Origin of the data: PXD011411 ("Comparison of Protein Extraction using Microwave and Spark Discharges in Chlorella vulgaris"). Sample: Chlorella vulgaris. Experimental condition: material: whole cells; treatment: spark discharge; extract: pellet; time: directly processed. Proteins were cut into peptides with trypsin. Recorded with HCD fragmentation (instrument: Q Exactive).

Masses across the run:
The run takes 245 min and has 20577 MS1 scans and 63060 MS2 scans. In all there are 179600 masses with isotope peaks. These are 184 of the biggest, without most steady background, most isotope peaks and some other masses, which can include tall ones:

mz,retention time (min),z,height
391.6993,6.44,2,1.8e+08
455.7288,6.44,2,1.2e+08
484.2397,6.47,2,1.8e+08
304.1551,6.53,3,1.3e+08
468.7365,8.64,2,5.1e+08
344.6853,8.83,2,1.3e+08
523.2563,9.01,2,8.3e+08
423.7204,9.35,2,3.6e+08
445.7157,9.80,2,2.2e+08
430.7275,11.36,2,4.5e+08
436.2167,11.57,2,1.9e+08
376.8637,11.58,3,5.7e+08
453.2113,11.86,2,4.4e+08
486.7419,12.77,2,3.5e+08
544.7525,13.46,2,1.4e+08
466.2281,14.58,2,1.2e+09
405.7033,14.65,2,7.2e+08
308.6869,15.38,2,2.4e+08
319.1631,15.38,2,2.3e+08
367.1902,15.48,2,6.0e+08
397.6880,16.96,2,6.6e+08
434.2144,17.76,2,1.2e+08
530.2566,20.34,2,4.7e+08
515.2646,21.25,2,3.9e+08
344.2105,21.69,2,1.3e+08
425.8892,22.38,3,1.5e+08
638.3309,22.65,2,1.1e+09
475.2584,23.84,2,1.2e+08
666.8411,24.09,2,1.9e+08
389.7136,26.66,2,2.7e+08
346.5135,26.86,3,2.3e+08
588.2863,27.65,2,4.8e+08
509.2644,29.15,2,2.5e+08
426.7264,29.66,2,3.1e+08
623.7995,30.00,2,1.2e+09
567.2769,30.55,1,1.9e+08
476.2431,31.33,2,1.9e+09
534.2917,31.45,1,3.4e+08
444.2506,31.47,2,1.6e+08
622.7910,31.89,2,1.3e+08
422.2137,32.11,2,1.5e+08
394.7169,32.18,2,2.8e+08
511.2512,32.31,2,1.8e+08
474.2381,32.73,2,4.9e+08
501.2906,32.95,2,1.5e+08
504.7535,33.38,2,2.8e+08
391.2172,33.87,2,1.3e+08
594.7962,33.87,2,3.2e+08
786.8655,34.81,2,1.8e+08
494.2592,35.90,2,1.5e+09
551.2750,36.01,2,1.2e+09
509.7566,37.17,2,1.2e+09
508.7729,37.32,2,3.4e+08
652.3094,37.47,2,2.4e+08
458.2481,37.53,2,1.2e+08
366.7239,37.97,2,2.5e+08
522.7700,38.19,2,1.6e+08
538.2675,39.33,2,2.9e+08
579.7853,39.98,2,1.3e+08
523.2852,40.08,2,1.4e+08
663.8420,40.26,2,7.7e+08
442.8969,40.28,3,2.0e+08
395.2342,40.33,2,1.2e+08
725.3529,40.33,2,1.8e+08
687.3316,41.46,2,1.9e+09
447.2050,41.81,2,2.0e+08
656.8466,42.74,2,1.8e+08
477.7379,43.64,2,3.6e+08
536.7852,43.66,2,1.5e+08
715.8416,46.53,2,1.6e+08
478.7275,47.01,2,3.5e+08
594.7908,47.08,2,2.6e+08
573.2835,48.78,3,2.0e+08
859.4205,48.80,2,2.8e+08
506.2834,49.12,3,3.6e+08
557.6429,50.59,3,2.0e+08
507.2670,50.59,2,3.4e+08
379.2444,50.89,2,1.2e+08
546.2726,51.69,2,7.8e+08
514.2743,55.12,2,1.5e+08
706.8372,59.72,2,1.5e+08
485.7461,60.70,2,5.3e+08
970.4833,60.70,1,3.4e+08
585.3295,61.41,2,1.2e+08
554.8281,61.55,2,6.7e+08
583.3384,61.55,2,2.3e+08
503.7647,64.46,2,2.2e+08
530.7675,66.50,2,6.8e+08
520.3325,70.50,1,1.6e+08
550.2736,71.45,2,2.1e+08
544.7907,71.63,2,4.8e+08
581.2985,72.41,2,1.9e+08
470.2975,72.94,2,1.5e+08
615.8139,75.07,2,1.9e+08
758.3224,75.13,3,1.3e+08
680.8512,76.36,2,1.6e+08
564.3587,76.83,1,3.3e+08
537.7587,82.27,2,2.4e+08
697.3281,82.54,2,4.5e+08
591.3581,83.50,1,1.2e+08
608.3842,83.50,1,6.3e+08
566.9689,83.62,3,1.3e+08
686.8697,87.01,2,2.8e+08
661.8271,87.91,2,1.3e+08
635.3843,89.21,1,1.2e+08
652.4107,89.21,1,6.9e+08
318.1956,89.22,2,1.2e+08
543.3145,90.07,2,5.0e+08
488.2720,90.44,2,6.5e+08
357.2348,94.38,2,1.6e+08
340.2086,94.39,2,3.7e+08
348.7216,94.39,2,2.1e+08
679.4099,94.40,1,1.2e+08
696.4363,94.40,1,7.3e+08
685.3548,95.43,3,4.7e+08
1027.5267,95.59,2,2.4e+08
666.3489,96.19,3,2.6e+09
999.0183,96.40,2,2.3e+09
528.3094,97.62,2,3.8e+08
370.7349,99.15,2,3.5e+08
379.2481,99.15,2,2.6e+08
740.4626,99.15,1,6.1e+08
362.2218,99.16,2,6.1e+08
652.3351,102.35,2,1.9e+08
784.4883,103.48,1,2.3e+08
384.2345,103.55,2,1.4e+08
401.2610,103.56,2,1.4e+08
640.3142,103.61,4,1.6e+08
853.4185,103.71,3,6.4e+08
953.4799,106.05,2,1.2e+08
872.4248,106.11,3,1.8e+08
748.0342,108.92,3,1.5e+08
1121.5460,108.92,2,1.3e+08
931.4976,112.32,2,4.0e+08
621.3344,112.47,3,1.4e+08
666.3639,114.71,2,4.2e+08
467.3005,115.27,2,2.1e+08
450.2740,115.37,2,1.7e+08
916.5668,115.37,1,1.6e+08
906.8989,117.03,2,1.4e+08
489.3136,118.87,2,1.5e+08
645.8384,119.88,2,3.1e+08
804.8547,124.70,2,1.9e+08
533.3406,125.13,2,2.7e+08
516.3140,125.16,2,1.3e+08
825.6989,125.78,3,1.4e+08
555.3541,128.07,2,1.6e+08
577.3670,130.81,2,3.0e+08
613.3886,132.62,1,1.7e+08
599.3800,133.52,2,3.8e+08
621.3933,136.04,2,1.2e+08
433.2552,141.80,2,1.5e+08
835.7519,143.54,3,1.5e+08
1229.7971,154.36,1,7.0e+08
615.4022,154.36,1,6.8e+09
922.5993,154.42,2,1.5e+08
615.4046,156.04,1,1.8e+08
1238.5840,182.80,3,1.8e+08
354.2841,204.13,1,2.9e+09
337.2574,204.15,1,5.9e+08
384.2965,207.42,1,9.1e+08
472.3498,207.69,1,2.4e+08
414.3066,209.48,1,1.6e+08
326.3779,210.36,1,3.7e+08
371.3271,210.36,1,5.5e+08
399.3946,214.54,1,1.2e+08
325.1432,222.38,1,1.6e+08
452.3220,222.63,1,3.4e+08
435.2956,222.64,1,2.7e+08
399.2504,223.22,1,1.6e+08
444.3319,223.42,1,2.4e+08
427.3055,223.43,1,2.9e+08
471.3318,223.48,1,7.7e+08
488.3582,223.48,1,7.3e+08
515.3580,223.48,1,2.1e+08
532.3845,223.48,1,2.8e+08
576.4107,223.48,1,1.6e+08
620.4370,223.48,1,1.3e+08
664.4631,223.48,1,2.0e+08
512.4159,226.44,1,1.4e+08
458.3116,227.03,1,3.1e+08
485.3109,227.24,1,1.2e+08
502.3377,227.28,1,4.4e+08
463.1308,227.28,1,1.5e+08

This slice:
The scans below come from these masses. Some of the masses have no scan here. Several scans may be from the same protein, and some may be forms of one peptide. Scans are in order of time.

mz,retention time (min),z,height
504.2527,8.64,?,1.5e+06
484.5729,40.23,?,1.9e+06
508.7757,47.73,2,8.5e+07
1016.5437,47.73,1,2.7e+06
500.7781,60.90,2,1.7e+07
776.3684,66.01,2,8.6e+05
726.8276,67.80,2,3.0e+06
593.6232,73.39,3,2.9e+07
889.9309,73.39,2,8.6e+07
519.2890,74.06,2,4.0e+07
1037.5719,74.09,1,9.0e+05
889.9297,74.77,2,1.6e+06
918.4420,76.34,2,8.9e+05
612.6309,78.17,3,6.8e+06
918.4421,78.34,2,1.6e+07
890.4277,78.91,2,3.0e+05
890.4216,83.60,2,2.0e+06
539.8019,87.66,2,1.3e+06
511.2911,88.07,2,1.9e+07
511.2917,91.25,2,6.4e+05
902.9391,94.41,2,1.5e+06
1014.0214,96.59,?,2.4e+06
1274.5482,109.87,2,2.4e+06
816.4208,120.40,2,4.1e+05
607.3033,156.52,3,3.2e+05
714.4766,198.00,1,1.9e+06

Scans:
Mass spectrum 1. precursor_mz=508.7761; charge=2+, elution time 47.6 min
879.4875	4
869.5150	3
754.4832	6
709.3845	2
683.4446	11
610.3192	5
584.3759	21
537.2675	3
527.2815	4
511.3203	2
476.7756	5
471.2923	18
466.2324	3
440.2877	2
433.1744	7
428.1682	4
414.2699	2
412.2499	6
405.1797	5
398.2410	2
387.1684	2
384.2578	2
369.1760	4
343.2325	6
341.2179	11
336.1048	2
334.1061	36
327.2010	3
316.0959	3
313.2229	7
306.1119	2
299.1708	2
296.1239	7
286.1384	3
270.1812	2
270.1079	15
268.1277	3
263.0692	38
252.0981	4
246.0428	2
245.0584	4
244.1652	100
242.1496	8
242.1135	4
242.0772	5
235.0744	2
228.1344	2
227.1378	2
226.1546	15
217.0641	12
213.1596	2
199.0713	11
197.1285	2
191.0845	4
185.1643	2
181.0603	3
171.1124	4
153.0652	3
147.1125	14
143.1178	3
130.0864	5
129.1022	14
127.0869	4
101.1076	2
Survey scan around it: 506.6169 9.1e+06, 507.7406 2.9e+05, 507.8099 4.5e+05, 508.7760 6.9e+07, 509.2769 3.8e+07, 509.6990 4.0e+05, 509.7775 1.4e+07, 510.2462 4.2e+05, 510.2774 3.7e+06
Rank 1: M[+15.9949]DAVIGAVPK
How sure: 99%
From: Thioredoxin domain-containing protein (D9Q98_004312, A0A9D4TS18)
Interpreted peaks:
mz,ion
147.11,y1
244.17,y2
343.23,y3
414.27,y4
471.29,y5
584.38,y6
683.44,y7
754.48,y8
869.52,y9
263.07,b2
334.11,b3
433.17,b4
129.10,y1-18
130.09,y1-17
226.15,y2-18
227.14,y2-17
199.07,b2-64
245.06,b2-18
270.11,b3-64
316.10,b3-18
369.18,b4-64
610.32,b7-64
709.38,b8-64
235.07,a2
306.11,a3
405.18,a4
476.78,precursor-64^2
143.12,internal AV-28
171.11,internal AV
185.16,internal VI-28
197.13,internal VP
213.16,internal VI
228.13,internal GAV
242.15,internal IGA
270.18,internal VIG
286.14,internal DAV
341.22,internal AVIG
101.11,immonium K

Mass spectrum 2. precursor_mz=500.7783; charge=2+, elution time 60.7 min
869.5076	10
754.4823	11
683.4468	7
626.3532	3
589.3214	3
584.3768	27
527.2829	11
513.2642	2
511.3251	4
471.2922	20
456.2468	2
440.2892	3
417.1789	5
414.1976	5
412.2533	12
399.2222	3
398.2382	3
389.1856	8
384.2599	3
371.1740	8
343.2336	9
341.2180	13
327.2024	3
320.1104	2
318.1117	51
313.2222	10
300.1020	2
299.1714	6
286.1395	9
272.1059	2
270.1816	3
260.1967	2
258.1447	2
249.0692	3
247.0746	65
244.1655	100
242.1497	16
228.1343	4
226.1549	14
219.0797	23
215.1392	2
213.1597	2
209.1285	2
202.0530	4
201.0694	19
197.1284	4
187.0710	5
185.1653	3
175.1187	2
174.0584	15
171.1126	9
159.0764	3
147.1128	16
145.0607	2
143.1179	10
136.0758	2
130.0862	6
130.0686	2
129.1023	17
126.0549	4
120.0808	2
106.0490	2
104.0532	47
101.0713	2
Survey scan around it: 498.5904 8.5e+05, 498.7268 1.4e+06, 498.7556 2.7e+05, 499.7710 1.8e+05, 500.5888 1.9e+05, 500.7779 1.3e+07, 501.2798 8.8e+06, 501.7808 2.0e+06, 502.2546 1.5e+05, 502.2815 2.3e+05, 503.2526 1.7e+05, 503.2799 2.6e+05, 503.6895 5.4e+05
Compared with scan 1, the neutral mass is about 16.00 Da lighter. Recurring here: that scan's y1, y2, y3, y5, y6, y7, y8 and y9. Shifted by that mass: scan 1's b2 to 247.07, b3 to 318.11, b4 to 417.18.
Rank 1: MDAVIGAVPK
How sure: 99%
From: Thioredoxin domain-containing protein (D9Q98_004312, A0A9D4TS18)
Interpreted peaks:
mz,ion
147.11,y1
244.17,y2
343.23,y3
471.29,y5
584.38,y6
683.45,y7
754.48,y8
869.51,y9
247.07,b2
318.11,b3
417.18,b4
129.10,y1-18
130.09,y1-17
226.15,y2-18
300.10,b3-18
219.08,a2
389.19,a4
143.12,internal AV-28
159.08,internal DA-28
171.11,internal AV
185.17,internal VI-28
187.07,internal DA
197.13,internal VP
213.16,internal VI
228.13,internal GAV
242.15,internal IGA
270.18,internal VIG
286.14,internal DAV
341.22,internal AVIG
399.22,internal DAVI
104.05,immonium M

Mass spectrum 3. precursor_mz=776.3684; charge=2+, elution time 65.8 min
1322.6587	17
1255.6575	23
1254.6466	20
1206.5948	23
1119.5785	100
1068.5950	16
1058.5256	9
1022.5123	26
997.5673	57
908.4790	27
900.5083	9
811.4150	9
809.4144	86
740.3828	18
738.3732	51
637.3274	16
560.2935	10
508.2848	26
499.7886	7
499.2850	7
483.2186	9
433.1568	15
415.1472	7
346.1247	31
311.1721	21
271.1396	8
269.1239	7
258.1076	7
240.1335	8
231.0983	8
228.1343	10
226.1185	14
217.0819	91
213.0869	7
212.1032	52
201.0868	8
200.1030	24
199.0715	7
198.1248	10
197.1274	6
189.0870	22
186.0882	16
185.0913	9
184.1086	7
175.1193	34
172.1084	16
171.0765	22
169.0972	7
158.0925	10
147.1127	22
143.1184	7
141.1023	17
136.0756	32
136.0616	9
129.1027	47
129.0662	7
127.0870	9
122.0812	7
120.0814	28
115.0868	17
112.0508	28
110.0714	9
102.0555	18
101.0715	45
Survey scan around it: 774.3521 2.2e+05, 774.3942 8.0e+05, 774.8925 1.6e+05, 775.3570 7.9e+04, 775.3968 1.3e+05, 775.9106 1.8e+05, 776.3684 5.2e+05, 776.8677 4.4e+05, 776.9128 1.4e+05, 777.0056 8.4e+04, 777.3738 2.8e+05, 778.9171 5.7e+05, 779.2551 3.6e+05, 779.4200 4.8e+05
Rank 1: TDESPNVATEYGIR
How sure: 99%
From: Thioredoxin domain-containing protein (D9Q98_004312, A0A9D4TS18)
Interpreted peaks:
mz,ion
175.12,y1
508.28,y4
637.33,y5
738.37,y6
809.41,y7
908.48,y8
1022.51,y9
1119.58,y10
560.29,y10^2
1206.59,y11
217.08,b2
346.12,b3
433.16,b4
158.09,y1-17
199.07,b2-18
415.15,b4-18
189.09,a2
184.11,internal PN-28
185.09,internal SP
212.10,internal PN
213.09,internal TE-18
231.10,internal TE
311.17,internal PNV
102.06,immonium E
136.08,immonium Y

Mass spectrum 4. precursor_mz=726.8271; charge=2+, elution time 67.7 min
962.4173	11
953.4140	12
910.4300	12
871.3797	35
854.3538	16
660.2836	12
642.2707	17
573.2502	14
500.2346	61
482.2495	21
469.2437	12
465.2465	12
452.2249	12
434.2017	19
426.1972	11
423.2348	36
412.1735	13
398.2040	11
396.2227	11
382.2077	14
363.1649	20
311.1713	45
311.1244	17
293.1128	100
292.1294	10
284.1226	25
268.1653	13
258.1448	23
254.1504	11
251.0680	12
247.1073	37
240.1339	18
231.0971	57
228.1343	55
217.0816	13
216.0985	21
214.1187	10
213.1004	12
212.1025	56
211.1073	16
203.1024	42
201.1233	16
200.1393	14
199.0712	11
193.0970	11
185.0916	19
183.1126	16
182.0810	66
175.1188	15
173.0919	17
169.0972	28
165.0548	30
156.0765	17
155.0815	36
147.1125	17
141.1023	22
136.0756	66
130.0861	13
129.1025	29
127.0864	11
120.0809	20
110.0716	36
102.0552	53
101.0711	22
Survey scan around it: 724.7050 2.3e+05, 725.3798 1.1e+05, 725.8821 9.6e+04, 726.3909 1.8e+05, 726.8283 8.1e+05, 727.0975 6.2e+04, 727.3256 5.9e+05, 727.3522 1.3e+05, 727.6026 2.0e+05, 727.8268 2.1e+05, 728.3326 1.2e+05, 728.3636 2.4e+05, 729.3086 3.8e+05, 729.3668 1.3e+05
Rank 1: LNTDESPNVATEY
How sure: 99%
From: Thioredoxin domain-containing protein (D9Q98_004312, A0A9D4TS18)
Interpreted peaks:
mz,ion
182.08,y1
311.12,y2
412.17,y3
228.13,b2
573.25,b5
660.28,b6
871.38,b8
293.11,y2-18
211.11,b2-17
311.17,b3-18
426.20,b4-18
642.27,b6-18
854.35,b8-17
953.41,b9-17
200.14,a2
382.21,internal PNVA
398.20,internal SPNV
102.06,immonium E
136.08,immonium Y

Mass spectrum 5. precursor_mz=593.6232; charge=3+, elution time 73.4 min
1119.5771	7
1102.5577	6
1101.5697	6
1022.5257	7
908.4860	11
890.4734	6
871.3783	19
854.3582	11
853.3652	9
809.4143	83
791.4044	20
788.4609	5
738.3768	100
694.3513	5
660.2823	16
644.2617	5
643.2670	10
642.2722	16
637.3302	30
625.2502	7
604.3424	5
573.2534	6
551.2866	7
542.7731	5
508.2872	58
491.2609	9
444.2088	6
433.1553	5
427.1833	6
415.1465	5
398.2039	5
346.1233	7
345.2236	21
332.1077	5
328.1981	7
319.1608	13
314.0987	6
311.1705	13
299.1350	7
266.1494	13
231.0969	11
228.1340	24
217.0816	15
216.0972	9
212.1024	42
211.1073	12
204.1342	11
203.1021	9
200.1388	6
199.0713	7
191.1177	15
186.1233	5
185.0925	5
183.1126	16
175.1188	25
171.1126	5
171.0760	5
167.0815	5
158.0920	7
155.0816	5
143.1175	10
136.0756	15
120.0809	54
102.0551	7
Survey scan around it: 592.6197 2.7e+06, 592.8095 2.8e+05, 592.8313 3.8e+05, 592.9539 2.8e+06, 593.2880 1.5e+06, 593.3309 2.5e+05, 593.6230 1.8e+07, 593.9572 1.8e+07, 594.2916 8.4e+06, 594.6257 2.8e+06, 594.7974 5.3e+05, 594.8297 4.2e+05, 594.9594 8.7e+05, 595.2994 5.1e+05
Compared with scan 3, this peptide measures about 227.13 Da heavier. The peaks in common include that scan's y1, y4, y5, y6, y7, y8, y9 and y10. Moved by the same mass: scan 3's b2 to 444.21 (b4 here), b3 to 573.25 (b5 here), b4 to 660.28 (b6 here).
Rank 1: LNTDESPNVATEYGIR
How sure: 99%
From: Thioredoxin domain-containing protein (D9Q98_004312, A0A9D4TS18)
Interpreted peaks:
mz,ion
175.12,y1
345.22,y3
508.29,y4
637.33,y5
738.38,y6
809.41,y7
908.49,y8
1022.53,y9
1119.58,y10
228.13,b2
444.21,b4
573.25,b5
660.28,b6
871.38,b8
158.09,y1-17
328.20,y3-17
491.26,y4-17
791.40,y7-18
890.47,y8-18
1101.57,y10-18
1102.56,y10-17
551.29,y10-18^2
211.11,b2-17
311.17,b3-18
427.18,b4-17
642.27,b6-18
853.37,b8-18
854.36,b8-17
200.14,a2
143.12,internal VA-28
167.08,internal SP-18
171.11,internal VA
185.09,internal SP
199.07,internal TD-18
203.10,internal TE-28
212.10,internal PN
216.10,internal NT
217.08,internal TD
231.10,internal TE
299.14,internal SPN
314.10,internal DES-18
332.11,internal DES
346.12,internal TDE
398.20,internal SPNV
433.16,internal TDES
102.06,immonium E
136.08,immonium Y

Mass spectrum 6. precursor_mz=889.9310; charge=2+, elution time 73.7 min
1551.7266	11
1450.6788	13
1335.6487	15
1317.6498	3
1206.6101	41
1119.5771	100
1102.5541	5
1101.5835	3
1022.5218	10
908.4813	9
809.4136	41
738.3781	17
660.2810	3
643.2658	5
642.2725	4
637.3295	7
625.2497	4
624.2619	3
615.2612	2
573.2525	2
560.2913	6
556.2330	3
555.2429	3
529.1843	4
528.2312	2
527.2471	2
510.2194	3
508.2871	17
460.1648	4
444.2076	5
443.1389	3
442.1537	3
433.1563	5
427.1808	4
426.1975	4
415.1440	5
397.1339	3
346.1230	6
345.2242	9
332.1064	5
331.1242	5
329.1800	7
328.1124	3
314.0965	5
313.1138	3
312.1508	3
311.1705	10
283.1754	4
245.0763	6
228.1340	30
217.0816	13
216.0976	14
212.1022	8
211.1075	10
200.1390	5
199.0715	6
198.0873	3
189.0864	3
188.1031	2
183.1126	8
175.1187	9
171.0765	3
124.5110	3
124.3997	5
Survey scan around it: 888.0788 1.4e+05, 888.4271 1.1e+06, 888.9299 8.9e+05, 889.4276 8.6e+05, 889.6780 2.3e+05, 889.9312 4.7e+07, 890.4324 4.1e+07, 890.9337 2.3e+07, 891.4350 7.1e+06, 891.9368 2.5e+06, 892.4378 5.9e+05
The same neutral mass as scan 5, in a different charge state and at about the same time. The peaks in common include that scan's y3, y4, y5, y6, y7, y8, y9 and y10.
Rank 1: LNTDESPNVATEYGIR
How sure: 99%
From: Thioredoxin domain-containing protein (D9Q98_004312, A0A9D4TS18)
Interpreted peaks:
mz,ion
175.12,y1
345.22,y3
508.29,y4
637.33,y5
738.38,y6
809.41,y7
908.48,y8
1022.52,y9
1119.58,y10
560.29,y10^2
1206.61,y11
1335.65,y12
1450.68,y13
1551.73,y14
228.13,b2
329.18,b3
444.21,b4
573.25,b5
660.28,b6
1102.55,y10-17
1317.65,y12-18
211.11,b2-17
311.17,b3-18
426.20,b4-18
427.18,b4-17
555.24,b5-18
642.27,b6-18
200.14,a2
188.10,internal NT-28
189.09,internal TD-28
198.09,internal NT-18
199.07,internal TD-18
212.10,internal PN
216.10,internal NT
217.08,internal TD
245.08,internal DE
313.11,internal NTD-18
314.10,internal DES-18
328.11,internal TDE-18
331.12,internal NTD
332.11,internal DES
346.12,internal TDE
433.16,internal TDES
460.16,internal NTDE

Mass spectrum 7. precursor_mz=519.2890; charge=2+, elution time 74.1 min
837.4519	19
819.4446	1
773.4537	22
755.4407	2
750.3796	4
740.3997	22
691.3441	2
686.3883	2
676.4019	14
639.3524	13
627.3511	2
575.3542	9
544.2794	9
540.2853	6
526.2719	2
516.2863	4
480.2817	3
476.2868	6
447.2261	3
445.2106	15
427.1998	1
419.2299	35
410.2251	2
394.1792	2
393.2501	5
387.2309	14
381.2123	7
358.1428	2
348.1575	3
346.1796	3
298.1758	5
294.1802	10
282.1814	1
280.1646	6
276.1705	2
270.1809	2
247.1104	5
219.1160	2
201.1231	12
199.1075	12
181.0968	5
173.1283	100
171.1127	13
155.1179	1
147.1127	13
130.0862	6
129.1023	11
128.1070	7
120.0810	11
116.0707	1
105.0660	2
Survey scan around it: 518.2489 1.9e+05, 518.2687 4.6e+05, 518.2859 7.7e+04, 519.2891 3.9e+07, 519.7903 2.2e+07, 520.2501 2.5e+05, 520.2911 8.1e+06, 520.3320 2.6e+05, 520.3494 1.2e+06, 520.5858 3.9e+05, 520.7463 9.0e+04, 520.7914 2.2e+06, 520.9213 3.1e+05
Rank 1: SIPTVM[+15.9949]VFK
How sure: 99%
From: Thioredoxin domain-containing protein (D9Q98_004312, A0A9D4TS18)
Interpreted peaks:
mz,ion
147.11,y1
294.18,y2
393.25,y3
540.29,y4
639.35,y5
740.40,y6
837.45,y7
419.23,y7^2
201.12,b2
298.18,b3
129.10,y1-18
130.09,y1-17
276.17,y2-18
476.29,y4-64
575.35,y5-64
676.40,y6-64
773.45,y7-64
819.44,y7-18
387.23,y7-64^2
410.23,y7-18^2
280.16,b3-18
381.21,b4-18
480.28,b5-18
173.13,a2
270.18,a3
171.11,internal PT-28
181.10,internal PT-18
199.11,internal PT
219.12,internal VM[+15.9949]-28
247.11,internal VM[+15.9949]
346.18,internal VM[+15.9949]V
348.16,internal TVM[+15.9949]
394.18,internal M[+15.9949]VF
445.21,internal PTVM[+15.9949]
447.23,internal TVM[+15.9949]V
544.28,internal PTVM[+15.9949]V
691.34,internal PTVM[+15.9949]VF
120.08,immonium F

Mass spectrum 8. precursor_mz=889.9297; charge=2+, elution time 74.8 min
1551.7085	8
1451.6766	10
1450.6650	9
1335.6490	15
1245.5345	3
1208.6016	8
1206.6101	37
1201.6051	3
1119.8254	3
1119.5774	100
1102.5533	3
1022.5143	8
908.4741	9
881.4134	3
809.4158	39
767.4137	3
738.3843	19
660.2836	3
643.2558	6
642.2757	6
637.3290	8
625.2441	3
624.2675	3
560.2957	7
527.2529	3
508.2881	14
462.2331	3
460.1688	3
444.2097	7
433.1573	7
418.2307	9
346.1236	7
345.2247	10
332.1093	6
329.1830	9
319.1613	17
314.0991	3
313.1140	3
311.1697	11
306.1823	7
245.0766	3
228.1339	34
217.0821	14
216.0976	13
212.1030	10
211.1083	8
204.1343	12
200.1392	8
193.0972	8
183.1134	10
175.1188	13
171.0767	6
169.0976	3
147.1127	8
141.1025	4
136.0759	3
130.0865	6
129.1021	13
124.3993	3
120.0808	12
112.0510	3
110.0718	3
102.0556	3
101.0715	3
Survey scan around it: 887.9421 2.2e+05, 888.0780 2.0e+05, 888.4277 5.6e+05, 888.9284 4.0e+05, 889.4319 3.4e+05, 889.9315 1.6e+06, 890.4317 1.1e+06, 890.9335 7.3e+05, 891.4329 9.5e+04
The same precursor as scan 6. Recurring here: that scan's y8, y9, y10, y10^2, y11, y12, y13 and y14.
Rank 1: LNTDESPNVATEYGIR
How sure: 99%
From: Thioredoxin domain-containing protein (D9Q98_004312, A0A9D4TS18)
Interpreted peaks:
mz,ion
175.12,y1
345.22,y3
508.29,y4
637.33,y5
738.38,y6
809.42,y7
908.47,y8
1022.51,y9
1119.58,y10
560.30,y10^2
1206.61,y11
1335.65,y12
1450.67,y13
1551.71,y14
228.13,b2
329.18,b3
444.21,b4
660.28,b6
1102.55,y10-17
211.11,b2-17
311.17,b3-18
642.28,b6-18
643.26,b6-17
200.14,a2
881.41,precursor-17^2
212.10,internal PN
216.10,internal NT
217.08,internal TD
245.08,internal DE
314.10,internal DES-18
332.11,internal DES
346.12,internal TDE
433.16,internal TDES
460.17,internal NTDE
102.06,immonium E
136.08,immonium Y
1451.68,y13 iso1

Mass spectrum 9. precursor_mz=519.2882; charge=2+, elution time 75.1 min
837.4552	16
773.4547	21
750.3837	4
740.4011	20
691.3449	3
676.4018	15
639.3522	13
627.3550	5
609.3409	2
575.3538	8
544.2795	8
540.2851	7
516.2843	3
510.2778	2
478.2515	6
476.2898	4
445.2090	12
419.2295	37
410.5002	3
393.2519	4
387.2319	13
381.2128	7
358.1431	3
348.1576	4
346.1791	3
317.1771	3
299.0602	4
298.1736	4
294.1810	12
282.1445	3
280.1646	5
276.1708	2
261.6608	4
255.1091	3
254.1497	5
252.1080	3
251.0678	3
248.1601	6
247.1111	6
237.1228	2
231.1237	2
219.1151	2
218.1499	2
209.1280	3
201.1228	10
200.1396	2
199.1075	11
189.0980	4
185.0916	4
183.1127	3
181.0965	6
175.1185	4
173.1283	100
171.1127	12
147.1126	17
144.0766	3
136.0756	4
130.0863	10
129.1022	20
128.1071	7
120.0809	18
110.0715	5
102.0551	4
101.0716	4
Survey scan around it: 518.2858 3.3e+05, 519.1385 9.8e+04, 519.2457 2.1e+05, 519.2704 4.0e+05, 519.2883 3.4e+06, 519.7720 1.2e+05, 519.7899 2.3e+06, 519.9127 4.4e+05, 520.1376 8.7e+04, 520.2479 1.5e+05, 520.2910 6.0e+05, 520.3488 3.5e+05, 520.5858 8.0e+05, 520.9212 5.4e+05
Same precursor as scan 7. The peaks in common include that scan's y1, y2, y3, y4, y5, y6, y7 and y7^2.
Rank 1: SIPTVM[+15.9949]VFK
How sure: 99%
From: Thioredoxin domain-containing protein (D9Q98_004312, A0A9D4TS18)
Interpreted peaks:
mz,ion
147.11,y1
294.18,y2
393.25,y3
540.29,y4
639.35,y5
740.40,y6
837.46,y7
419.23,y7^2
201.12,b2
298.17,b3
129.10,y1-18
130.09,y1-17
276.17,y2-18
476.29,y4-64
575.35,y5-64
676.40,y6-64
773.45,y7-64
387.23,y7-64^2
183.11,b2-18
280.16,b3-18
381.21,b4-18
173.13,a2
510.28,precursor-18^2
171.11,internal PT-28
181.10,internal PT-18
199.11,internal PT
219.12,internal VM[+15.9949]-28
247.11,internal VM[+15.9949]
346.18,internal VM[+15.9949]V
348.16,internal TVM[+15.9949]
445.21,internal PTVM[+15.9949]
544.28,internal PTVM[+15.9949]V
691.34,internal PTVM[+15.9949]VF
120.08,immonium F

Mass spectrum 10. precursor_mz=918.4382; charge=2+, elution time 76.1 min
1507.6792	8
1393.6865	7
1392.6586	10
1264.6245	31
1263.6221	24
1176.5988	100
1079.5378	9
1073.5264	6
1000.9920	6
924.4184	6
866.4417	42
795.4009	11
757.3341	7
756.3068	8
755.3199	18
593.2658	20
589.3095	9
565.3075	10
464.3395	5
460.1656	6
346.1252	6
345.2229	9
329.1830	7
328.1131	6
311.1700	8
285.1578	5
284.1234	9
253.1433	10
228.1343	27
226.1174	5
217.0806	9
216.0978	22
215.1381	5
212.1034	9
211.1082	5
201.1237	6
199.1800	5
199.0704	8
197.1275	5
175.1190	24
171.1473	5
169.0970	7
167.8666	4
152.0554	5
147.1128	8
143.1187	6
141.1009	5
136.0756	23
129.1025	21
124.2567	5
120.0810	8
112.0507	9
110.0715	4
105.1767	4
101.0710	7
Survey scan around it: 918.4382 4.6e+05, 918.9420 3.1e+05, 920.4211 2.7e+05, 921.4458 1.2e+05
Rank 1: LNTDESPNVATE[+57.0215]YGIR
How sure: 40%
From: Thioredoxin domain-containing protein (D9Q98_004312, A0A9D4TS18), if the peptide is right
Interpreted peaks:
mz,ion
175.12,y1
345.22,y3
795.40,y6
866.44,y7
1079.54,y9
1176.60,y10
1263.62,y11
1392.66,y12
1507.68,y13
228.13,b2
329.18,b3
757.33,b7
211.11,b2-17
311.17,b3-18
199.07,internal TD-18
212.10,internal PN
216.10,internal NT
217.08,internal TD
285.16,internal NVA
328.11,internal TDE-18
346.13,internal TDE
460.17,internal NTDE
136.08,immonium Y
1264.62,y11 iso1

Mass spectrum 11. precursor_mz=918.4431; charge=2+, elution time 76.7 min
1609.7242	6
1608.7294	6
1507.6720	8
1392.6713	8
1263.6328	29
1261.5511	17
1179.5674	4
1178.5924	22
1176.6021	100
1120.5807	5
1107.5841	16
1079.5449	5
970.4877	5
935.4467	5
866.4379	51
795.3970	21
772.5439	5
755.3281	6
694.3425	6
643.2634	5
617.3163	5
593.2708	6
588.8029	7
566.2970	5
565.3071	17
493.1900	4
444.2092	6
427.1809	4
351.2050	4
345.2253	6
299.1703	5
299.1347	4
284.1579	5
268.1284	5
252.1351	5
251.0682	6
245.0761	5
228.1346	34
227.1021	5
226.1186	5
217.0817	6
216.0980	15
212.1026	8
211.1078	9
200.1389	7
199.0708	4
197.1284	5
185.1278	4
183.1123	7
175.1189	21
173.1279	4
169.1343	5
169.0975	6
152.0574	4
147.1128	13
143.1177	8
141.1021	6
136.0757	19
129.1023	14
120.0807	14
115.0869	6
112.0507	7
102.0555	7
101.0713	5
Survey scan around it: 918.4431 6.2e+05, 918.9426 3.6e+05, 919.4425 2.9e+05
Rank 1: LNTDESPNVATE[+57.0215]YGIR
How sure: 25%
From: Thioredoxin domain-containing protein (D9Q98_004312, A0A9D4TS18), if the peptide is right
Interpreted peaks:
mz,ion
175.12,y1
345.23,y3
795.40,y6
866.44,y7
1079.54,y9
1176.60,y10
588.80,y10^2
1263.63,y11
1392.67,y12
228.13,b2
444.21,b4
211.11,b2-17
427.18,b4-17
643.26,b6-17
200.14,a2
199.07,internal TD-18
212.10,internal PN
216.10,internal NT
217.08,internal TD
245.08,internal DE
299.13,internal SPN
102.06,immonium E
136.08,immonium Y

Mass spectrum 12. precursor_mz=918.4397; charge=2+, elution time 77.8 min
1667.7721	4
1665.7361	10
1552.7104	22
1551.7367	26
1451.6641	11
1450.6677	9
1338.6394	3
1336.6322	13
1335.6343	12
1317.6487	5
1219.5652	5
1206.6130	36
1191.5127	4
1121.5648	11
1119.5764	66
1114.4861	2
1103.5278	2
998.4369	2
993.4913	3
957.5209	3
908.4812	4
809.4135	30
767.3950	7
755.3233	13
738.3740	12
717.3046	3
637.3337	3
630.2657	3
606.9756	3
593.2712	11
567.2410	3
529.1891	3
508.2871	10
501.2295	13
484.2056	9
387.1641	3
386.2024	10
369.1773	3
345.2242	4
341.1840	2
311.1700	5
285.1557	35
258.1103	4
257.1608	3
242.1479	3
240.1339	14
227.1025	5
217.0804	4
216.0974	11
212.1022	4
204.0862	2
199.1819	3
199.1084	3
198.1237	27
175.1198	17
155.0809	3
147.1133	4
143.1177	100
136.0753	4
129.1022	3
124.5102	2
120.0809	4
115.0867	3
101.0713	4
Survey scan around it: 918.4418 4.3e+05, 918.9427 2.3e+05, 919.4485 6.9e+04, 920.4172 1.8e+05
Relative to scan 5, the neutral mass is about 57.02 Da heavier. The peaks in common include that scan's y1, y3, y4, y5, y6, y7, y8 and y10. Moved by the same mass: scan 5's b2 to 285.16, b4 to 501.23, b5 to 630.27, b6 to 717.30.
Rank 1: [+57.0215]-LNTDESPNVATEYGIR
How sure: 70%
From: Thioredoxin domain-containing protein (D9Q98_004312, A0A9D4TS18), if the peptide is right
Interpreted peaks:
mz,ion
175.12,y1
345.22,y3
508.29,y4
637.33,y5
738.37,y6
809.41,y7
908.48,y8
1119.58,y10
1206.61,y11
1450.67,y13
1551.74,y14
285.16,b2
386.20,b3
501.23,b4
630.27,b5
717.30,b6
1317.65,y12-18
369.18,b3-17
484.21,b4-17
143.12,a1
257.16,a2
212.10,internal PN
216.10,internal NT
217.08,internal TD
311.17,internal PNV
136.08,immonium Y
1451.66,y13 iso1

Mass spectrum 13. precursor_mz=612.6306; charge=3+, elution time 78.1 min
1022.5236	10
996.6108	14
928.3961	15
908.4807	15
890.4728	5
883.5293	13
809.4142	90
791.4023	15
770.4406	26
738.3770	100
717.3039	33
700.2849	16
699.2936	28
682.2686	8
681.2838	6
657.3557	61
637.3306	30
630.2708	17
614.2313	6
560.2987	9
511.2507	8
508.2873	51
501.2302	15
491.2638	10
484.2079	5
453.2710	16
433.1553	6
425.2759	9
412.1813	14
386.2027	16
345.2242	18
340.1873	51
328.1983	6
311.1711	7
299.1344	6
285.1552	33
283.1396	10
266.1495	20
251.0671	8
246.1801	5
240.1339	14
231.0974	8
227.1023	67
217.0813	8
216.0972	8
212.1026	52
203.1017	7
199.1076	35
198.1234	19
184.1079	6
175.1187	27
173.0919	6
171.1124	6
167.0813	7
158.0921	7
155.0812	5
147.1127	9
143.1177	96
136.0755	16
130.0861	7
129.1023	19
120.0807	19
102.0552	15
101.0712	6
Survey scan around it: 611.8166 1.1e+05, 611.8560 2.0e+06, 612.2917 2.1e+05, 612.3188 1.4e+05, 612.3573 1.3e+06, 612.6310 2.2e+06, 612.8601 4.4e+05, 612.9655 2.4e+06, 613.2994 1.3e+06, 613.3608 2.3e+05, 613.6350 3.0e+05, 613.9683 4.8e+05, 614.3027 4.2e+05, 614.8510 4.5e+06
Compared with scan 5, this peptide measures about 57.02 Da heavier. Shared peaks include that scan's y1, y3, y4, y5, y6, y7, y8 and y9. Moved by the same mass: that scan's b2 to 285.16, b4 to 501.23, b5 to 630.27, b6 to 717.30, b8 to 928.40.
Rank 1: [+57.0215]-LNTDESPNVATEYGIR
How sure: 90%
From: Thioredoxin domain-containing protein (D9Q98_004312, A0A9D4TS18)
Interpreted peaks:
mz,ion
175.12,y1
345.22,y3
508.29,y4
637.33,y5
738.38,y6
809.41,y7
908.48,y8
1022.52,y9
171.11,b1
285.16,b2
386.20,b3
501.23,b4
630.27,b5
717.30,b6
928.40,b8
158.09,y1-17
328.20,y3-17
491.26,y4-17
791.40,y7-18
890.47,y8-18
484.21,b4-17
699.29,b6-18
143.12,a1
155.08,internal AT-18
173.09,internal AT
184.11,internal PN-28
203.10,internal TE-28
212.10,internal PN
216.10,internal NT
217.08,internal TD
231.10,internal TE
299.13,internal SPN
311.17,internal PNV
433.16,internal TDES
102.06,immonium E
136.08,immonium Y

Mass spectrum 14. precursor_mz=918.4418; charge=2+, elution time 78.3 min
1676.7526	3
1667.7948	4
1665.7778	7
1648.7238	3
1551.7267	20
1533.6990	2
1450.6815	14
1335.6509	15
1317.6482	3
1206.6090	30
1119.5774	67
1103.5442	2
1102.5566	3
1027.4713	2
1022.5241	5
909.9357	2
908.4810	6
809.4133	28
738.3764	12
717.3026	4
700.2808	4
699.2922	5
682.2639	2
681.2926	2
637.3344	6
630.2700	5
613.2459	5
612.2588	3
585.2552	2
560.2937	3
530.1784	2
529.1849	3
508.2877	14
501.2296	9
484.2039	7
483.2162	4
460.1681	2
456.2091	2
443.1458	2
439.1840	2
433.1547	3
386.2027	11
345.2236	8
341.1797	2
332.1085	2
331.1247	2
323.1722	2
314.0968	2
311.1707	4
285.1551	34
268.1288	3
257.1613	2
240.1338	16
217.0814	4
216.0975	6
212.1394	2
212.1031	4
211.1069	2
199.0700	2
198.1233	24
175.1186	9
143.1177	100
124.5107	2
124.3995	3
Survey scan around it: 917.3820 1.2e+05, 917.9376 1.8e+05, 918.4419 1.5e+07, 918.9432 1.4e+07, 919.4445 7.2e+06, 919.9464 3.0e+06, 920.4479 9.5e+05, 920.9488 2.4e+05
Rank 1: [+57.0215]-LNTDESPNVATEYGIR
How sure: 30%
From: Thioredoxin domain-containing protein (D9Q98_004312, A0A9D4TS18), if the peptide is right
Interpreted peaks:
mz,ion
175.12,y1
345.22,y3
508.29,y4
637.33,y5
738.38,y6
809.41,y7
908.48,y8
1022.52,y9
1119.58,y10
560.29,y10^2
1206.61,y11
1335.65,y12
1450.68,y13
1551.73,y14
1665.78,y15
285.16,b2
386.20,b3
501.23,b4
630.27,b5
717.30,b6
1027.47,b9
1102.56,y10-17
1317.65,y12-18
268.13,b2-17
483.22,b4-18
484.20,b4-17
612.26,b5-18
613.25,b5-17
699.29,b6-18
700.28,b6-17
143.12,a1
257.16,a2
909.94,precursor-17^2
199.07,internal TD-18
212.10,internal PN
216.10,internal NT
217.08,internal TD
311.17,internal PNV
314.10,internal DES-18
331.12,internal NTD
332.11,internal DES
433.15,internal TDES
460.17,internal NTDE

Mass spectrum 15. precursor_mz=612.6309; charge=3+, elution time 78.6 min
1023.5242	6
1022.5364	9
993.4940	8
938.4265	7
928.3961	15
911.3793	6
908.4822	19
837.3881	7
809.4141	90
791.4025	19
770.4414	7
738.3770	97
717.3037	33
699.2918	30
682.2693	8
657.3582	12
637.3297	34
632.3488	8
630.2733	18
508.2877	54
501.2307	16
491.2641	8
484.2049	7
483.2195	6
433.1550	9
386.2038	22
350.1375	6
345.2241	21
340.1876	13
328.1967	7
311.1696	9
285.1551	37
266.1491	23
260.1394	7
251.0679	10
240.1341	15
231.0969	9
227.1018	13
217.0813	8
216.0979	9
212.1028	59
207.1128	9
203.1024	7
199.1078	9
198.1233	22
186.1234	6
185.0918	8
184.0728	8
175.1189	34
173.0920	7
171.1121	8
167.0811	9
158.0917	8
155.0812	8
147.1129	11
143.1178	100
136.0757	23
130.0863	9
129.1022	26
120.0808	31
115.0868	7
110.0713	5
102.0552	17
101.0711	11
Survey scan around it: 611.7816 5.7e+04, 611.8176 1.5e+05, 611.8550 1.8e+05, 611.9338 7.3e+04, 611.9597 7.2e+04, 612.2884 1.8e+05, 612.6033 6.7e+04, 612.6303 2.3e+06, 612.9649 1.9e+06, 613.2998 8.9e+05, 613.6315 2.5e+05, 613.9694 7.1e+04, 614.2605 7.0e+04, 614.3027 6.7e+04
The same precursor as scan 13. The peaks in common include scan 13's b8, y1, y3, y4, y5, y6, y7 and y8.
Rank 1: [+57.0215]-LNTDESPNVATEYGIR
How sure: 90%
From: Thioredoxin domain-containing protein (D9Q98_004312, A0A9D4TS18)
Interpreted peaks:
mz,ion
175.12,y1
345.22,y3
508.29,y4
637.33,y5
738.38,y6
809.41,y7
908.48,y8
171.11,b1
285.16,b2
386.20,b3
501.23,b4
630.27,b5
717.30,b6
928.40,b8
158.09,y1-17
328.20,y3-17
491.26,y4-17
791.40,y7-18
483.22,b4-18
484.20,b4-17
699.29,b6-18
911.38,b8-17
143.12,a1
155.08,internal AT-18
167.08,internal SP-18
173.09,internal AT
185.09,internal SP
203.10,internal TE-28
212.10,internal PN
216.10,internal NT
217.08,internal TD
231.10,internal TE
311.17,internal PNV
433.16,internal TDES
102.06,immonium E
136.08,immonium Y

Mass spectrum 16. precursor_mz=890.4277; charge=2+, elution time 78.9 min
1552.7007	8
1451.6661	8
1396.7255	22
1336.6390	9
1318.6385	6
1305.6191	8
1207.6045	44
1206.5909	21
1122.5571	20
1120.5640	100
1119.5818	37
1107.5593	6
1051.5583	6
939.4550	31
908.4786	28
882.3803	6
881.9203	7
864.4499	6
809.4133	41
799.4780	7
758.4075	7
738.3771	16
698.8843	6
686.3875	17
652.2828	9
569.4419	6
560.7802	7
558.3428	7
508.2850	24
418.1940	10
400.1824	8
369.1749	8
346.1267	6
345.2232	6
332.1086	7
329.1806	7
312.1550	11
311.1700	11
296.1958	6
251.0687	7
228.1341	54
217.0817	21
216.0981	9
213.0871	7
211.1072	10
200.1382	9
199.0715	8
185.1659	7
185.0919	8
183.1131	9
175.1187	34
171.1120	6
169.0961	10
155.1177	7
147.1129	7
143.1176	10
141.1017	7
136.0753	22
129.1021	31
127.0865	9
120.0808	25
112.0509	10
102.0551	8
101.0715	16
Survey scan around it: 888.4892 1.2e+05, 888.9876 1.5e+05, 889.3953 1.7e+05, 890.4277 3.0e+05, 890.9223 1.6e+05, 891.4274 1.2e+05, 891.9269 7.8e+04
Against scan 5, the neutral mass is about 0.99 Da heavier. Shared peaks include that scan's b2, y1, y3, y4, y6, y7 and y8. Moved by the same mass: scan 5's y10 to 1120.56.
Rank 1: LNTDESPN[+0.9840]VATEYGIR
How sure: 98%
From: Thioredoxin domain-containing protein (D9Q98_004312, A0A9D4TS18)
Interpreted peaks:
mz,ion
175.12,y1
345.22,y3
508.29,y4
738.38,y6
809.41,y7
908.48,y8
1120.56,y10
560.78,y10^2
1207.60,y11
1336.64,y12
1451.67,y13
1552.70,y14
228.13,b2
329.18,b3
1318.64,y12-18
211.11,b2-17
311.17,b3-18
312.16,b3-17
200.14,a2
881.92,precursor-17^2
143.12,internal VA-28
171.11,internal VA
185.09,internal SP
199.07,internal TD-18
213.09,internal PN[+0.9840]
216.10,internal NT
217.08,internal TD
332.11,internal DES
346.13,internal TDE
102.06,immonium E
136.08,immonium Y

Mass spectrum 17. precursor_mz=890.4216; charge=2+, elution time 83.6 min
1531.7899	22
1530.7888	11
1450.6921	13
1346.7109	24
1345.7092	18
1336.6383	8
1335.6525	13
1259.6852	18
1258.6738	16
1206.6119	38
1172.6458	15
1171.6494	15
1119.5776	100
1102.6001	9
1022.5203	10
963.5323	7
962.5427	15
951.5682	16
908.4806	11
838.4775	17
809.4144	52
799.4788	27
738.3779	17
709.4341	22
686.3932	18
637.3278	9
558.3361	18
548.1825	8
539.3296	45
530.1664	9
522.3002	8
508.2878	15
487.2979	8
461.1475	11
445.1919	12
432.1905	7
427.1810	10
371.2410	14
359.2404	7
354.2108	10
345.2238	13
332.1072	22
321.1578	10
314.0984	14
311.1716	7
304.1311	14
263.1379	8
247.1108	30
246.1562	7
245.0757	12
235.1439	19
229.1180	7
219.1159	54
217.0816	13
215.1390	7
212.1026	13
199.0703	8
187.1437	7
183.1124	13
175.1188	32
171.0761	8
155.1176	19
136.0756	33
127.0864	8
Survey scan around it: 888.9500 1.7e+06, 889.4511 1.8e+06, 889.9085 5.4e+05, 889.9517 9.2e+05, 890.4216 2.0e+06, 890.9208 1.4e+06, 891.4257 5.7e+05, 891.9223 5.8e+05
The same precursor as scan 16, but 5 min later. A modification may sit on another residue here, which would move the fragments between the two sites. Shared peaks include scan 16's y1, y3, y4, y6, y7 and y8.
Rank 1: LN[+0.9840]TDESPNVATEYGIR
How sure: 98%
From: Thioredoxin domain-containing protein (D9Q98_004312, A0A9D4TS18)
Interpreted peaks:
mz,ion
175.12,y1
345.22,y3
508.29,y4
637.33,y5
738.38,y6
809.41,y7
908.48,y8
1022.52,y9
1119.58,y10
1206.61,y11
1335.65,y12
229.12,b2
445.19,b4
427.18,b4-18
311.17,internal PNV
314.10,internal N[+0.9840]TD-18
332.11,internal N[+0.9840]TD
461.15,internal N[+0.9840]TDE
136.08,immonium Y

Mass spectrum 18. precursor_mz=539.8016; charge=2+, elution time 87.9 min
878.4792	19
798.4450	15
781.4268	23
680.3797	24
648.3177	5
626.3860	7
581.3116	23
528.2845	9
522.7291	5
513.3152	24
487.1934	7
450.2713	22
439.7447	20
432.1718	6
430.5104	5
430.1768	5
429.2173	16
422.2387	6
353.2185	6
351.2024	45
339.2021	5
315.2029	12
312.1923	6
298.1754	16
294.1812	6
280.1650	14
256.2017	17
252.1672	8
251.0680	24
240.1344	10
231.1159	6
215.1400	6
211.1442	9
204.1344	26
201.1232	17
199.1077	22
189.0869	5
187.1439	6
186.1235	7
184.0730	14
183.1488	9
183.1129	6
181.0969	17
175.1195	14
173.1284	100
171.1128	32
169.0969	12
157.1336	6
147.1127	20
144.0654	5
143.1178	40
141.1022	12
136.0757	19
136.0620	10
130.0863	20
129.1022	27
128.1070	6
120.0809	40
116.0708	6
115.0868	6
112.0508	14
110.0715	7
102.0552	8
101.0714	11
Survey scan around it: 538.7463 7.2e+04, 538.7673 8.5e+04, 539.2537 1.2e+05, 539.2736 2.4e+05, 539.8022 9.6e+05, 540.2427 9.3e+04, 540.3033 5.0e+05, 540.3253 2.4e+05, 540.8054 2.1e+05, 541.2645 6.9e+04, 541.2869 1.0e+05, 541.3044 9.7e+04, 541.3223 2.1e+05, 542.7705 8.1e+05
Rank 1: SIPTVM[+57.0215]VFK
How sure: 20%
Other candidates: SIPTVMVFK[+57.0215], probability 20%
Localization is not certain.
From: Thioredoxin domain-containing protein (D9Q98_004312, A0A9D4TS18), if the peptide is right
Interpreted peaks (top candidate):
mz,ion
147.11,y1
294.18,y2
581.31,y4
680.38,y5
781.43,y6
878.48,y7
439.74,y7^2
201.12,b2
298.18,b3
129.10,y1-18
130.09,y1-17
183.11,b2-18
280.17,b3-18
173.13,a2
312.19,internal IPT
120.08,immonium F

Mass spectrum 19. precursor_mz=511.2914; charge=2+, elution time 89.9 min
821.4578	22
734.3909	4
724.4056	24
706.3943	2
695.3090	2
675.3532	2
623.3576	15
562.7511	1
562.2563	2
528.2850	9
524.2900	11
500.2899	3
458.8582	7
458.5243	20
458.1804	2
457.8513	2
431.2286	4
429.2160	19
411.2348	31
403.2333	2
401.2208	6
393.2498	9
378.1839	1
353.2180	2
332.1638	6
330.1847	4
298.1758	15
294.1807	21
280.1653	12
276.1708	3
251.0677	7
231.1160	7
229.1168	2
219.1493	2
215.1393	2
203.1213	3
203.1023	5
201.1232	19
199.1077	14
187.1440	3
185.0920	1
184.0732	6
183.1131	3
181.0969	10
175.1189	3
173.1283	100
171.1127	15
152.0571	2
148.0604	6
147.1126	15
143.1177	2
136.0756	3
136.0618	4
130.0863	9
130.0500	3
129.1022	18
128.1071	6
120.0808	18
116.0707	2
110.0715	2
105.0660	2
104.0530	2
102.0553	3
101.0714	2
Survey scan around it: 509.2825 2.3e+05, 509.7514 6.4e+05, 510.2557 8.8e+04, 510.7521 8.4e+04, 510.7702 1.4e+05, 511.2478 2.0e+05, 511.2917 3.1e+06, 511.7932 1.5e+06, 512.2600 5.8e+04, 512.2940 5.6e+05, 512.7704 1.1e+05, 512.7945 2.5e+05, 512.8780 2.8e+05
Compared with scan 9, this peptide measures about 15.99 Da lighter. Recurring here: that scan's b2, b3, y1, y2 and y3. Moved by the same mass, divided by the ion's charge: that scan's y4 to 524.29, y5 to 623.36, y6 to 724.41, y7 to 821.46, y7^2 to 411.23.
Rank 1: SIPTVMVFK
How sure: 99%
From: Thioredoxin domain-containing protein (D9Q98_004312, A0A9D4TS18)
Interpreted peaks:
mz,ion
147.11,y1
294.18,y2
393.25,y3
524.29,y4
623.36,y5
724.41,y6
821.46,y7
411.23,y7^2
201.12,b2
298.18,b3
129.10,y1-18
130.09,y1-17
276.17,y2-18
706.39,y6-18
183.11,b2-18
280.17,b3-18
173.13,a2
171.11,internal PT-28
181.10,internal PT-18
199.11,internal PT
203.12,internal VM-28
231.12,internal VM
330.18,internal VMV
332.16,internal TVM
378.18,internal MVF
429.22,internal PTVM
431.23,internal TVMV
528.29,internal PTVMV
675.35,internal PTVMVF
104.05,immonium M
120.08,immonium F

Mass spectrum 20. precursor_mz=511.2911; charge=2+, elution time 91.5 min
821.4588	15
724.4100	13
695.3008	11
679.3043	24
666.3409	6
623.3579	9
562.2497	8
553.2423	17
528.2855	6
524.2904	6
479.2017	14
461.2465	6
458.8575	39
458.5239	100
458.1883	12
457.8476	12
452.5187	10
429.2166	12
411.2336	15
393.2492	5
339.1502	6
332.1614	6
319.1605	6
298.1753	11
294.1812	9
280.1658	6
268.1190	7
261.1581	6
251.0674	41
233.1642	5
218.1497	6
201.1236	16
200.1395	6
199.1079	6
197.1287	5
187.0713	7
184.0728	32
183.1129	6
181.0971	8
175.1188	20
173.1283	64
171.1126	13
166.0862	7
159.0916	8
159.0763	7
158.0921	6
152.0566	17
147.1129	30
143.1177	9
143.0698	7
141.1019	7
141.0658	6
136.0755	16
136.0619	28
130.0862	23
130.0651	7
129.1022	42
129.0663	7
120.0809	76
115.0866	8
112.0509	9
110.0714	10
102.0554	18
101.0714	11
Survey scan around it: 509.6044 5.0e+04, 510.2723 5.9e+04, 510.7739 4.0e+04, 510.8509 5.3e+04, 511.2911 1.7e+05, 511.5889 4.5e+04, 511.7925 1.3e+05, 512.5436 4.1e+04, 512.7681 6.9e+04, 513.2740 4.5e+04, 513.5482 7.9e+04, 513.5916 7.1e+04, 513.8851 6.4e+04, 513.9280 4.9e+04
Same precursor as scan 19, but 2 min later. The peaks in common include that scan's y1, y2, y3, y4, y5, y6, y7 and y7^2.
Rank 1: SIPTVMVFK
How sure: 99%
From: Thioredoxin domain-containing protein (D9Q98_004312, A0A9D4TS18)
Interpreted peaks:
mz,ion
147.11,y1
294.18,y2
393.25,y3
524.29,y4
623.36,y5
724.41,y6
821.46,y7
411.23,y7^2
201.12,b2
298.18,b3
129.10,y1-18
130.09,y1-17
183.11,b2-18
280.17,b3-18
173.13,a2
332.16,internal TVM
429.22,internal PTVM
528.29,internal PTVMV
120.08,immonium F

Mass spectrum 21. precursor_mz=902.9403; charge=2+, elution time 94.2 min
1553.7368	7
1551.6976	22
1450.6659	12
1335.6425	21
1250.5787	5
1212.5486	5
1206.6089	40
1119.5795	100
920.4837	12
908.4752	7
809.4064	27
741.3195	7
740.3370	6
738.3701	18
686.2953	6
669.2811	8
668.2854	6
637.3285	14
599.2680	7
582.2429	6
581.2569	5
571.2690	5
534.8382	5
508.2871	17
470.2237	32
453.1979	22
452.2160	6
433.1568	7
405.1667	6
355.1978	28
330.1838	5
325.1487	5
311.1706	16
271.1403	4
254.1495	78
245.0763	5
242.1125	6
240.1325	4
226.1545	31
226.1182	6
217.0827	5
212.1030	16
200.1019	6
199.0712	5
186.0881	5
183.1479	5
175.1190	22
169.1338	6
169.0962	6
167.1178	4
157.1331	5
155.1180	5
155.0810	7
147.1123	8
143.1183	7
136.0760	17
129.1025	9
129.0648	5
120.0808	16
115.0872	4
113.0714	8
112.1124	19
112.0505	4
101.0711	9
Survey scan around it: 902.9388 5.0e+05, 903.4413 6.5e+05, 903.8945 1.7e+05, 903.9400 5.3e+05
Against scan 5, this peptide measures about 26.02 Da heavier. The peaks in common include scan 5's y1, y4, y5, y6, y7, y8 and y10. Moved by the same mass: that scan's b2 to 254.15, b4 to 470.22, b5 to 599.27, b6 to 686.30.
Rank 1: [+26.0157]-LNTDESPNVATEYGIR
How sure: 80%
From: Thioredoxin domain-containing protein (D9Q98_004312, A0A9D4TS18), if the peptide is right
Interpreted peaks:
mz,ion
175.12,y1
508.29,y4
637.33,y5
738.37,y6
809.41,y7
908.48,y8
1119.58,y10
1206.61,y11
1335.64,y12
1450.67,y13
1551.70,y14
254.15,b2
355.20,b3
470.22,b4
599.27,b5
686.30,b6
452.22,b4-18
453.20,b4-17
581.26,b5-18
582.24,b5-17
668.29,b6-18
669.28,b6-17
112.11,a1
226.15,a2
571.27,a5
199.07,internal TD-18
212.10,internal PN
217.08,internal TD
245.08,internal DE
311.17,internal PNV
433.16,internal TDES
136.08,immonium Y

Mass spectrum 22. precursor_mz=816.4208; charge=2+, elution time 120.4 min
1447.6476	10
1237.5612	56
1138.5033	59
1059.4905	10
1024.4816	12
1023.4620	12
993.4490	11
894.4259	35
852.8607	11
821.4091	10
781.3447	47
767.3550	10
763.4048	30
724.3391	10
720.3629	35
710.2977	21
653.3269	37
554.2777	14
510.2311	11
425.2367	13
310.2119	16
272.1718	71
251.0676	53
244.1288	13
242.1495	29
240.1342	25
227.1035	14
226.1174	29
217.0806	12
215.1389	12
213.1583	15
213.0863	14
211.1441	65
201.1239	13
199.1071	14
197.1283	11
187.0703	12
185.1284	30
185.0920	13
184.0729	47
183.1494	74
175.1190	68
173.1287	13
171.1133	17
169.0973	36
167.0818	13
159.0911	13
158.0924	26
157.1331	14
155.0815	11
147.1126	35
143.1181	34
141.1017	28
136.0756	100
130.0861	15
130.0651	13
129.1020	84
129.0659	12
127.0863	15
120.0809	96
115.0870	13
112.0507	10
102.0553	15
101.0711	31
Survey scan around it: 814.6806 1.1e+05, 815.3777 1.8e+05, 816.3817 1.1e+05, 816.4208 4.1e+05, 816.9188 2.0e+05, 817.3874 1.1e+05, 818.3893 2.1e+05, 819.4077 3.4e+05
Rank 1: IAPLVDEIAAEYGDR
How sure: 99%
From: Thioredoxin domain-containing protein (D9Q98_004312, A0A9D4TS18)
Interpreted peaks:
mz,ion
175.12,y1
510.23,y4
710.30,y6
781.34,y7
894.43,y8
1023.46,y9
1138.50,y10
1237.56,y11
185.13,b2
158.09,y1-17
157.13,a2
310.21,internal PLV
425.24,internal PLVD
554.28,internal PLVDE
102.06,immonium E
136.08,immonium Y

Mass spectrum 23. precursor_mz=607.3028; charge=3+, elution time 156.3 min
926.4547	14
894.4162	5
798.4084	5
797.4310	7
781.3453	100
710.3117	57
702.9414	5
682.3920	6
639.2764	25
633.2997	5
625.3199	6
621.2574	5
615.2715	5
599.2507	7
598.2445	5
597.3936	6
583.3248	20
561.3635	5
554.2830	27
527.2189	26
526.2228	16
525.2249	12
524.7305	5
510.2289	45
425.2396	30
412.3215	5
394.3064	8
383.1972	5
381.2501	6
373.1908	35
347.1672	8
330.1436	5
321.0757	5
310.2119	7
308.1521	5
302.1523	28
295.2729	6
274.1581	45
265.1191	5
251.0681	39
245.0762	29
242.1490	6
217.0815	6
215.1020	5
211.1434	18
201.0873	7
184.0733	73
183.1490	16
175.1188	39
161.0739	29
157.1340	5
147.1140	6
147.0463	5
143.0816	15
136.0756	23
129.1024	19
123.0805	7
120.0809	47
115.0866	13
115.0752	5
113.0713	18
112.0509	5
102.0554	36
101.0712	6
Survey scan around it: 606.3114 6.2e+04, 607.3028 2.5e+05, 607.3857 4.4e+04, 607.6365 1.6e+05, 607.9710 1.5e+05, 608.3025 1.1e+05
Compared with scan 22, this peptide measures about 188.06 Da heavier. Recurring here: scan 22's y1, y4, y6, y7 and y8. Moved by the same mass: scan 22's b2 to 373.19 (b3 here).
Rank 1: [+57.0215]-MIAPLVDEIAAEYGDR
How sure: 70%
From: Thioredoxin domain-containing protein (D9Q98_004312, A0A9D4TS18), if the peptide is right
Interpreted peaks:
mz,ion
175.12,y1
347.17,y3
510.23,y4
639.28,y5
710.31,y6
781.35,y7
894.42,y8
302.15,b2
373.19,b3
583.32,b5
682.39,b6
797.43,b7
926.45,b8
330.14,y3-17
621.26,y5-18
161.07,a1
274.16,a2
115.09,internal AA-28
143.08,internal AA
183.15,internal PL-28
201.09,internal AE
211.14,internal PL
215.10,internal VD
217.08,internal DE-28
245.08,internal DE
310.21,internal PLV
381.25,internal APLV
425.24,internal PLVD
554.28,internal PLVDE
102.06,immonium E
136.08,immonium Y

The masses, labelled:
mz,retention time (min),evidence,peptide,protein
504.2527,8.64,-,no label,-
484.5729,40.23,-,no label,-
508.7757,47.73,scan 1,M[+15.9949]DAVIGAVPK,Thioredoxin domain-containing protein (A0A9D4TS18)
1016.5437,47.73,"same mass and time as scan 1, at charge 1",M[+15.9949]DAVIGAVPK,Thioredoxin domain-containing protein (A0A9D4TS18)
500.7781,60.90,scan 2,MDAVIGAVPK,Thioredoxin domain-containing protein (A0A9D4TS18)
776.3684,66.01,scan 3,TDESPNVATEYGIR,Thioredoxin domain-containing protein (A0A9D4TS18)
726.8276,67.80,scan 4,LNTDESPNVATEY,Thioredoxin domain-containing protein (A0A9D4TS18)
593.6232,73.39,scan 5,LNTDESPNVATEYGIR,Thioredoxin domain-containing protein (A0A9D4TS18)
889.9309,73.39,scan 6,LNTDESPNVATEYGIR,Thioredoxin domain-containing protein (A0A9D4TS18)
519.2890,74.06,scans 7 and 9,SIPTVM[+15.9949]VFK,Thioredoxin domain-containing protein (A0A9D4TS18)
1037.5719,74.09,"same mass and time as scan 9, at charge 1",SIPTVM[+15.9949]VFK,Thioredoxin domain-containing protein (A0A9D4TS18)
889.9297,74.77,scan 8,LNTDESPNVATEYGIR,Thioredoxin domain-containing protein (A0A9D4TS18)
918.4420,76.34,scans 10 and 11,LNTDESPNVATE[+57.0215]YGIR (only a guess),"Thioredoxin domain-containing protein (A0A9D4TS18), if the peptide is right"
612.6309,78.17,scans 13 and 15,[+57.0215]-LNTDESPNVATEYGIR,Thioredoxin domain-containing protein (A0A9D4TS18)
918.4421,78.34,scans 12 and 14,[+57.0215]-LNTDESPNVATEYGIR (uncertain),"Thioredoxin domain-containing protein (A0A9D4TS18), if the peptide is right"
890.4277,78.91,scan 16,LNTDESPN[+0.9840]VATEYGIR,Thioredoxin domain-containing protein (A0A9D4TS18)
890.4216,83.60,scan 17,LN[+0.9840]TDESPNVATEYGIR,Thioredoxin domain-containing protein (A0A9D4TS18)
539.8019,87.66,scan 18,SIPTVM[+57.0215]VFK (only a guess),"Thioredoxin domain-containing protein (A0A9D4TS18), if the peptide is right"
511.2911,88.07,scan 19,SIPTVMVFK,Thioredoxin domain-containing protein (A0A9D4TS18)
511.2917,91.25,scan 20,SIPTVMVFK,Thioredoxin domain-containing protein (A0A9D4TS18)
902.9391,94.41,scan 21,[+26.0157]-LNTDESPNVATEYGIR (uncertain),"Thioredoxin domain-containing protein (A0A9D4TS18), if the peptide is right"
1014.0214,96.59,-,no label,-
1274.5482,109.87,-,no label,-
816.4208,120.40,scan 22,IAPLVDEIAAEYGDR,Thioredoxin domain-containing protein (A0A9D4TS18)
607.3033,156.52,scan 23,[+57.0215]-MIAPLVDEIAAEYGDR (uncertain),"Thioredoxin domain-containing protein (A0A9D4TS18), if the peptide is right"
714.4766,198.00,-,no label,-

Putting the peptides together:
- Scans 1, 2, 3, 4, 5, 6, 7, 8, 9, 13, 15, 16, 17, 19, 20 and 22: 6 peptides of Thioredoxin domain-containing protein (D9Q98_004312, A0A9D4TS18). These scans cover residues 94-108, 114-138 and 143-152 of its 164 residues. Scans 10, 11, 12, 14, 18, 21 and 23 may belong here too.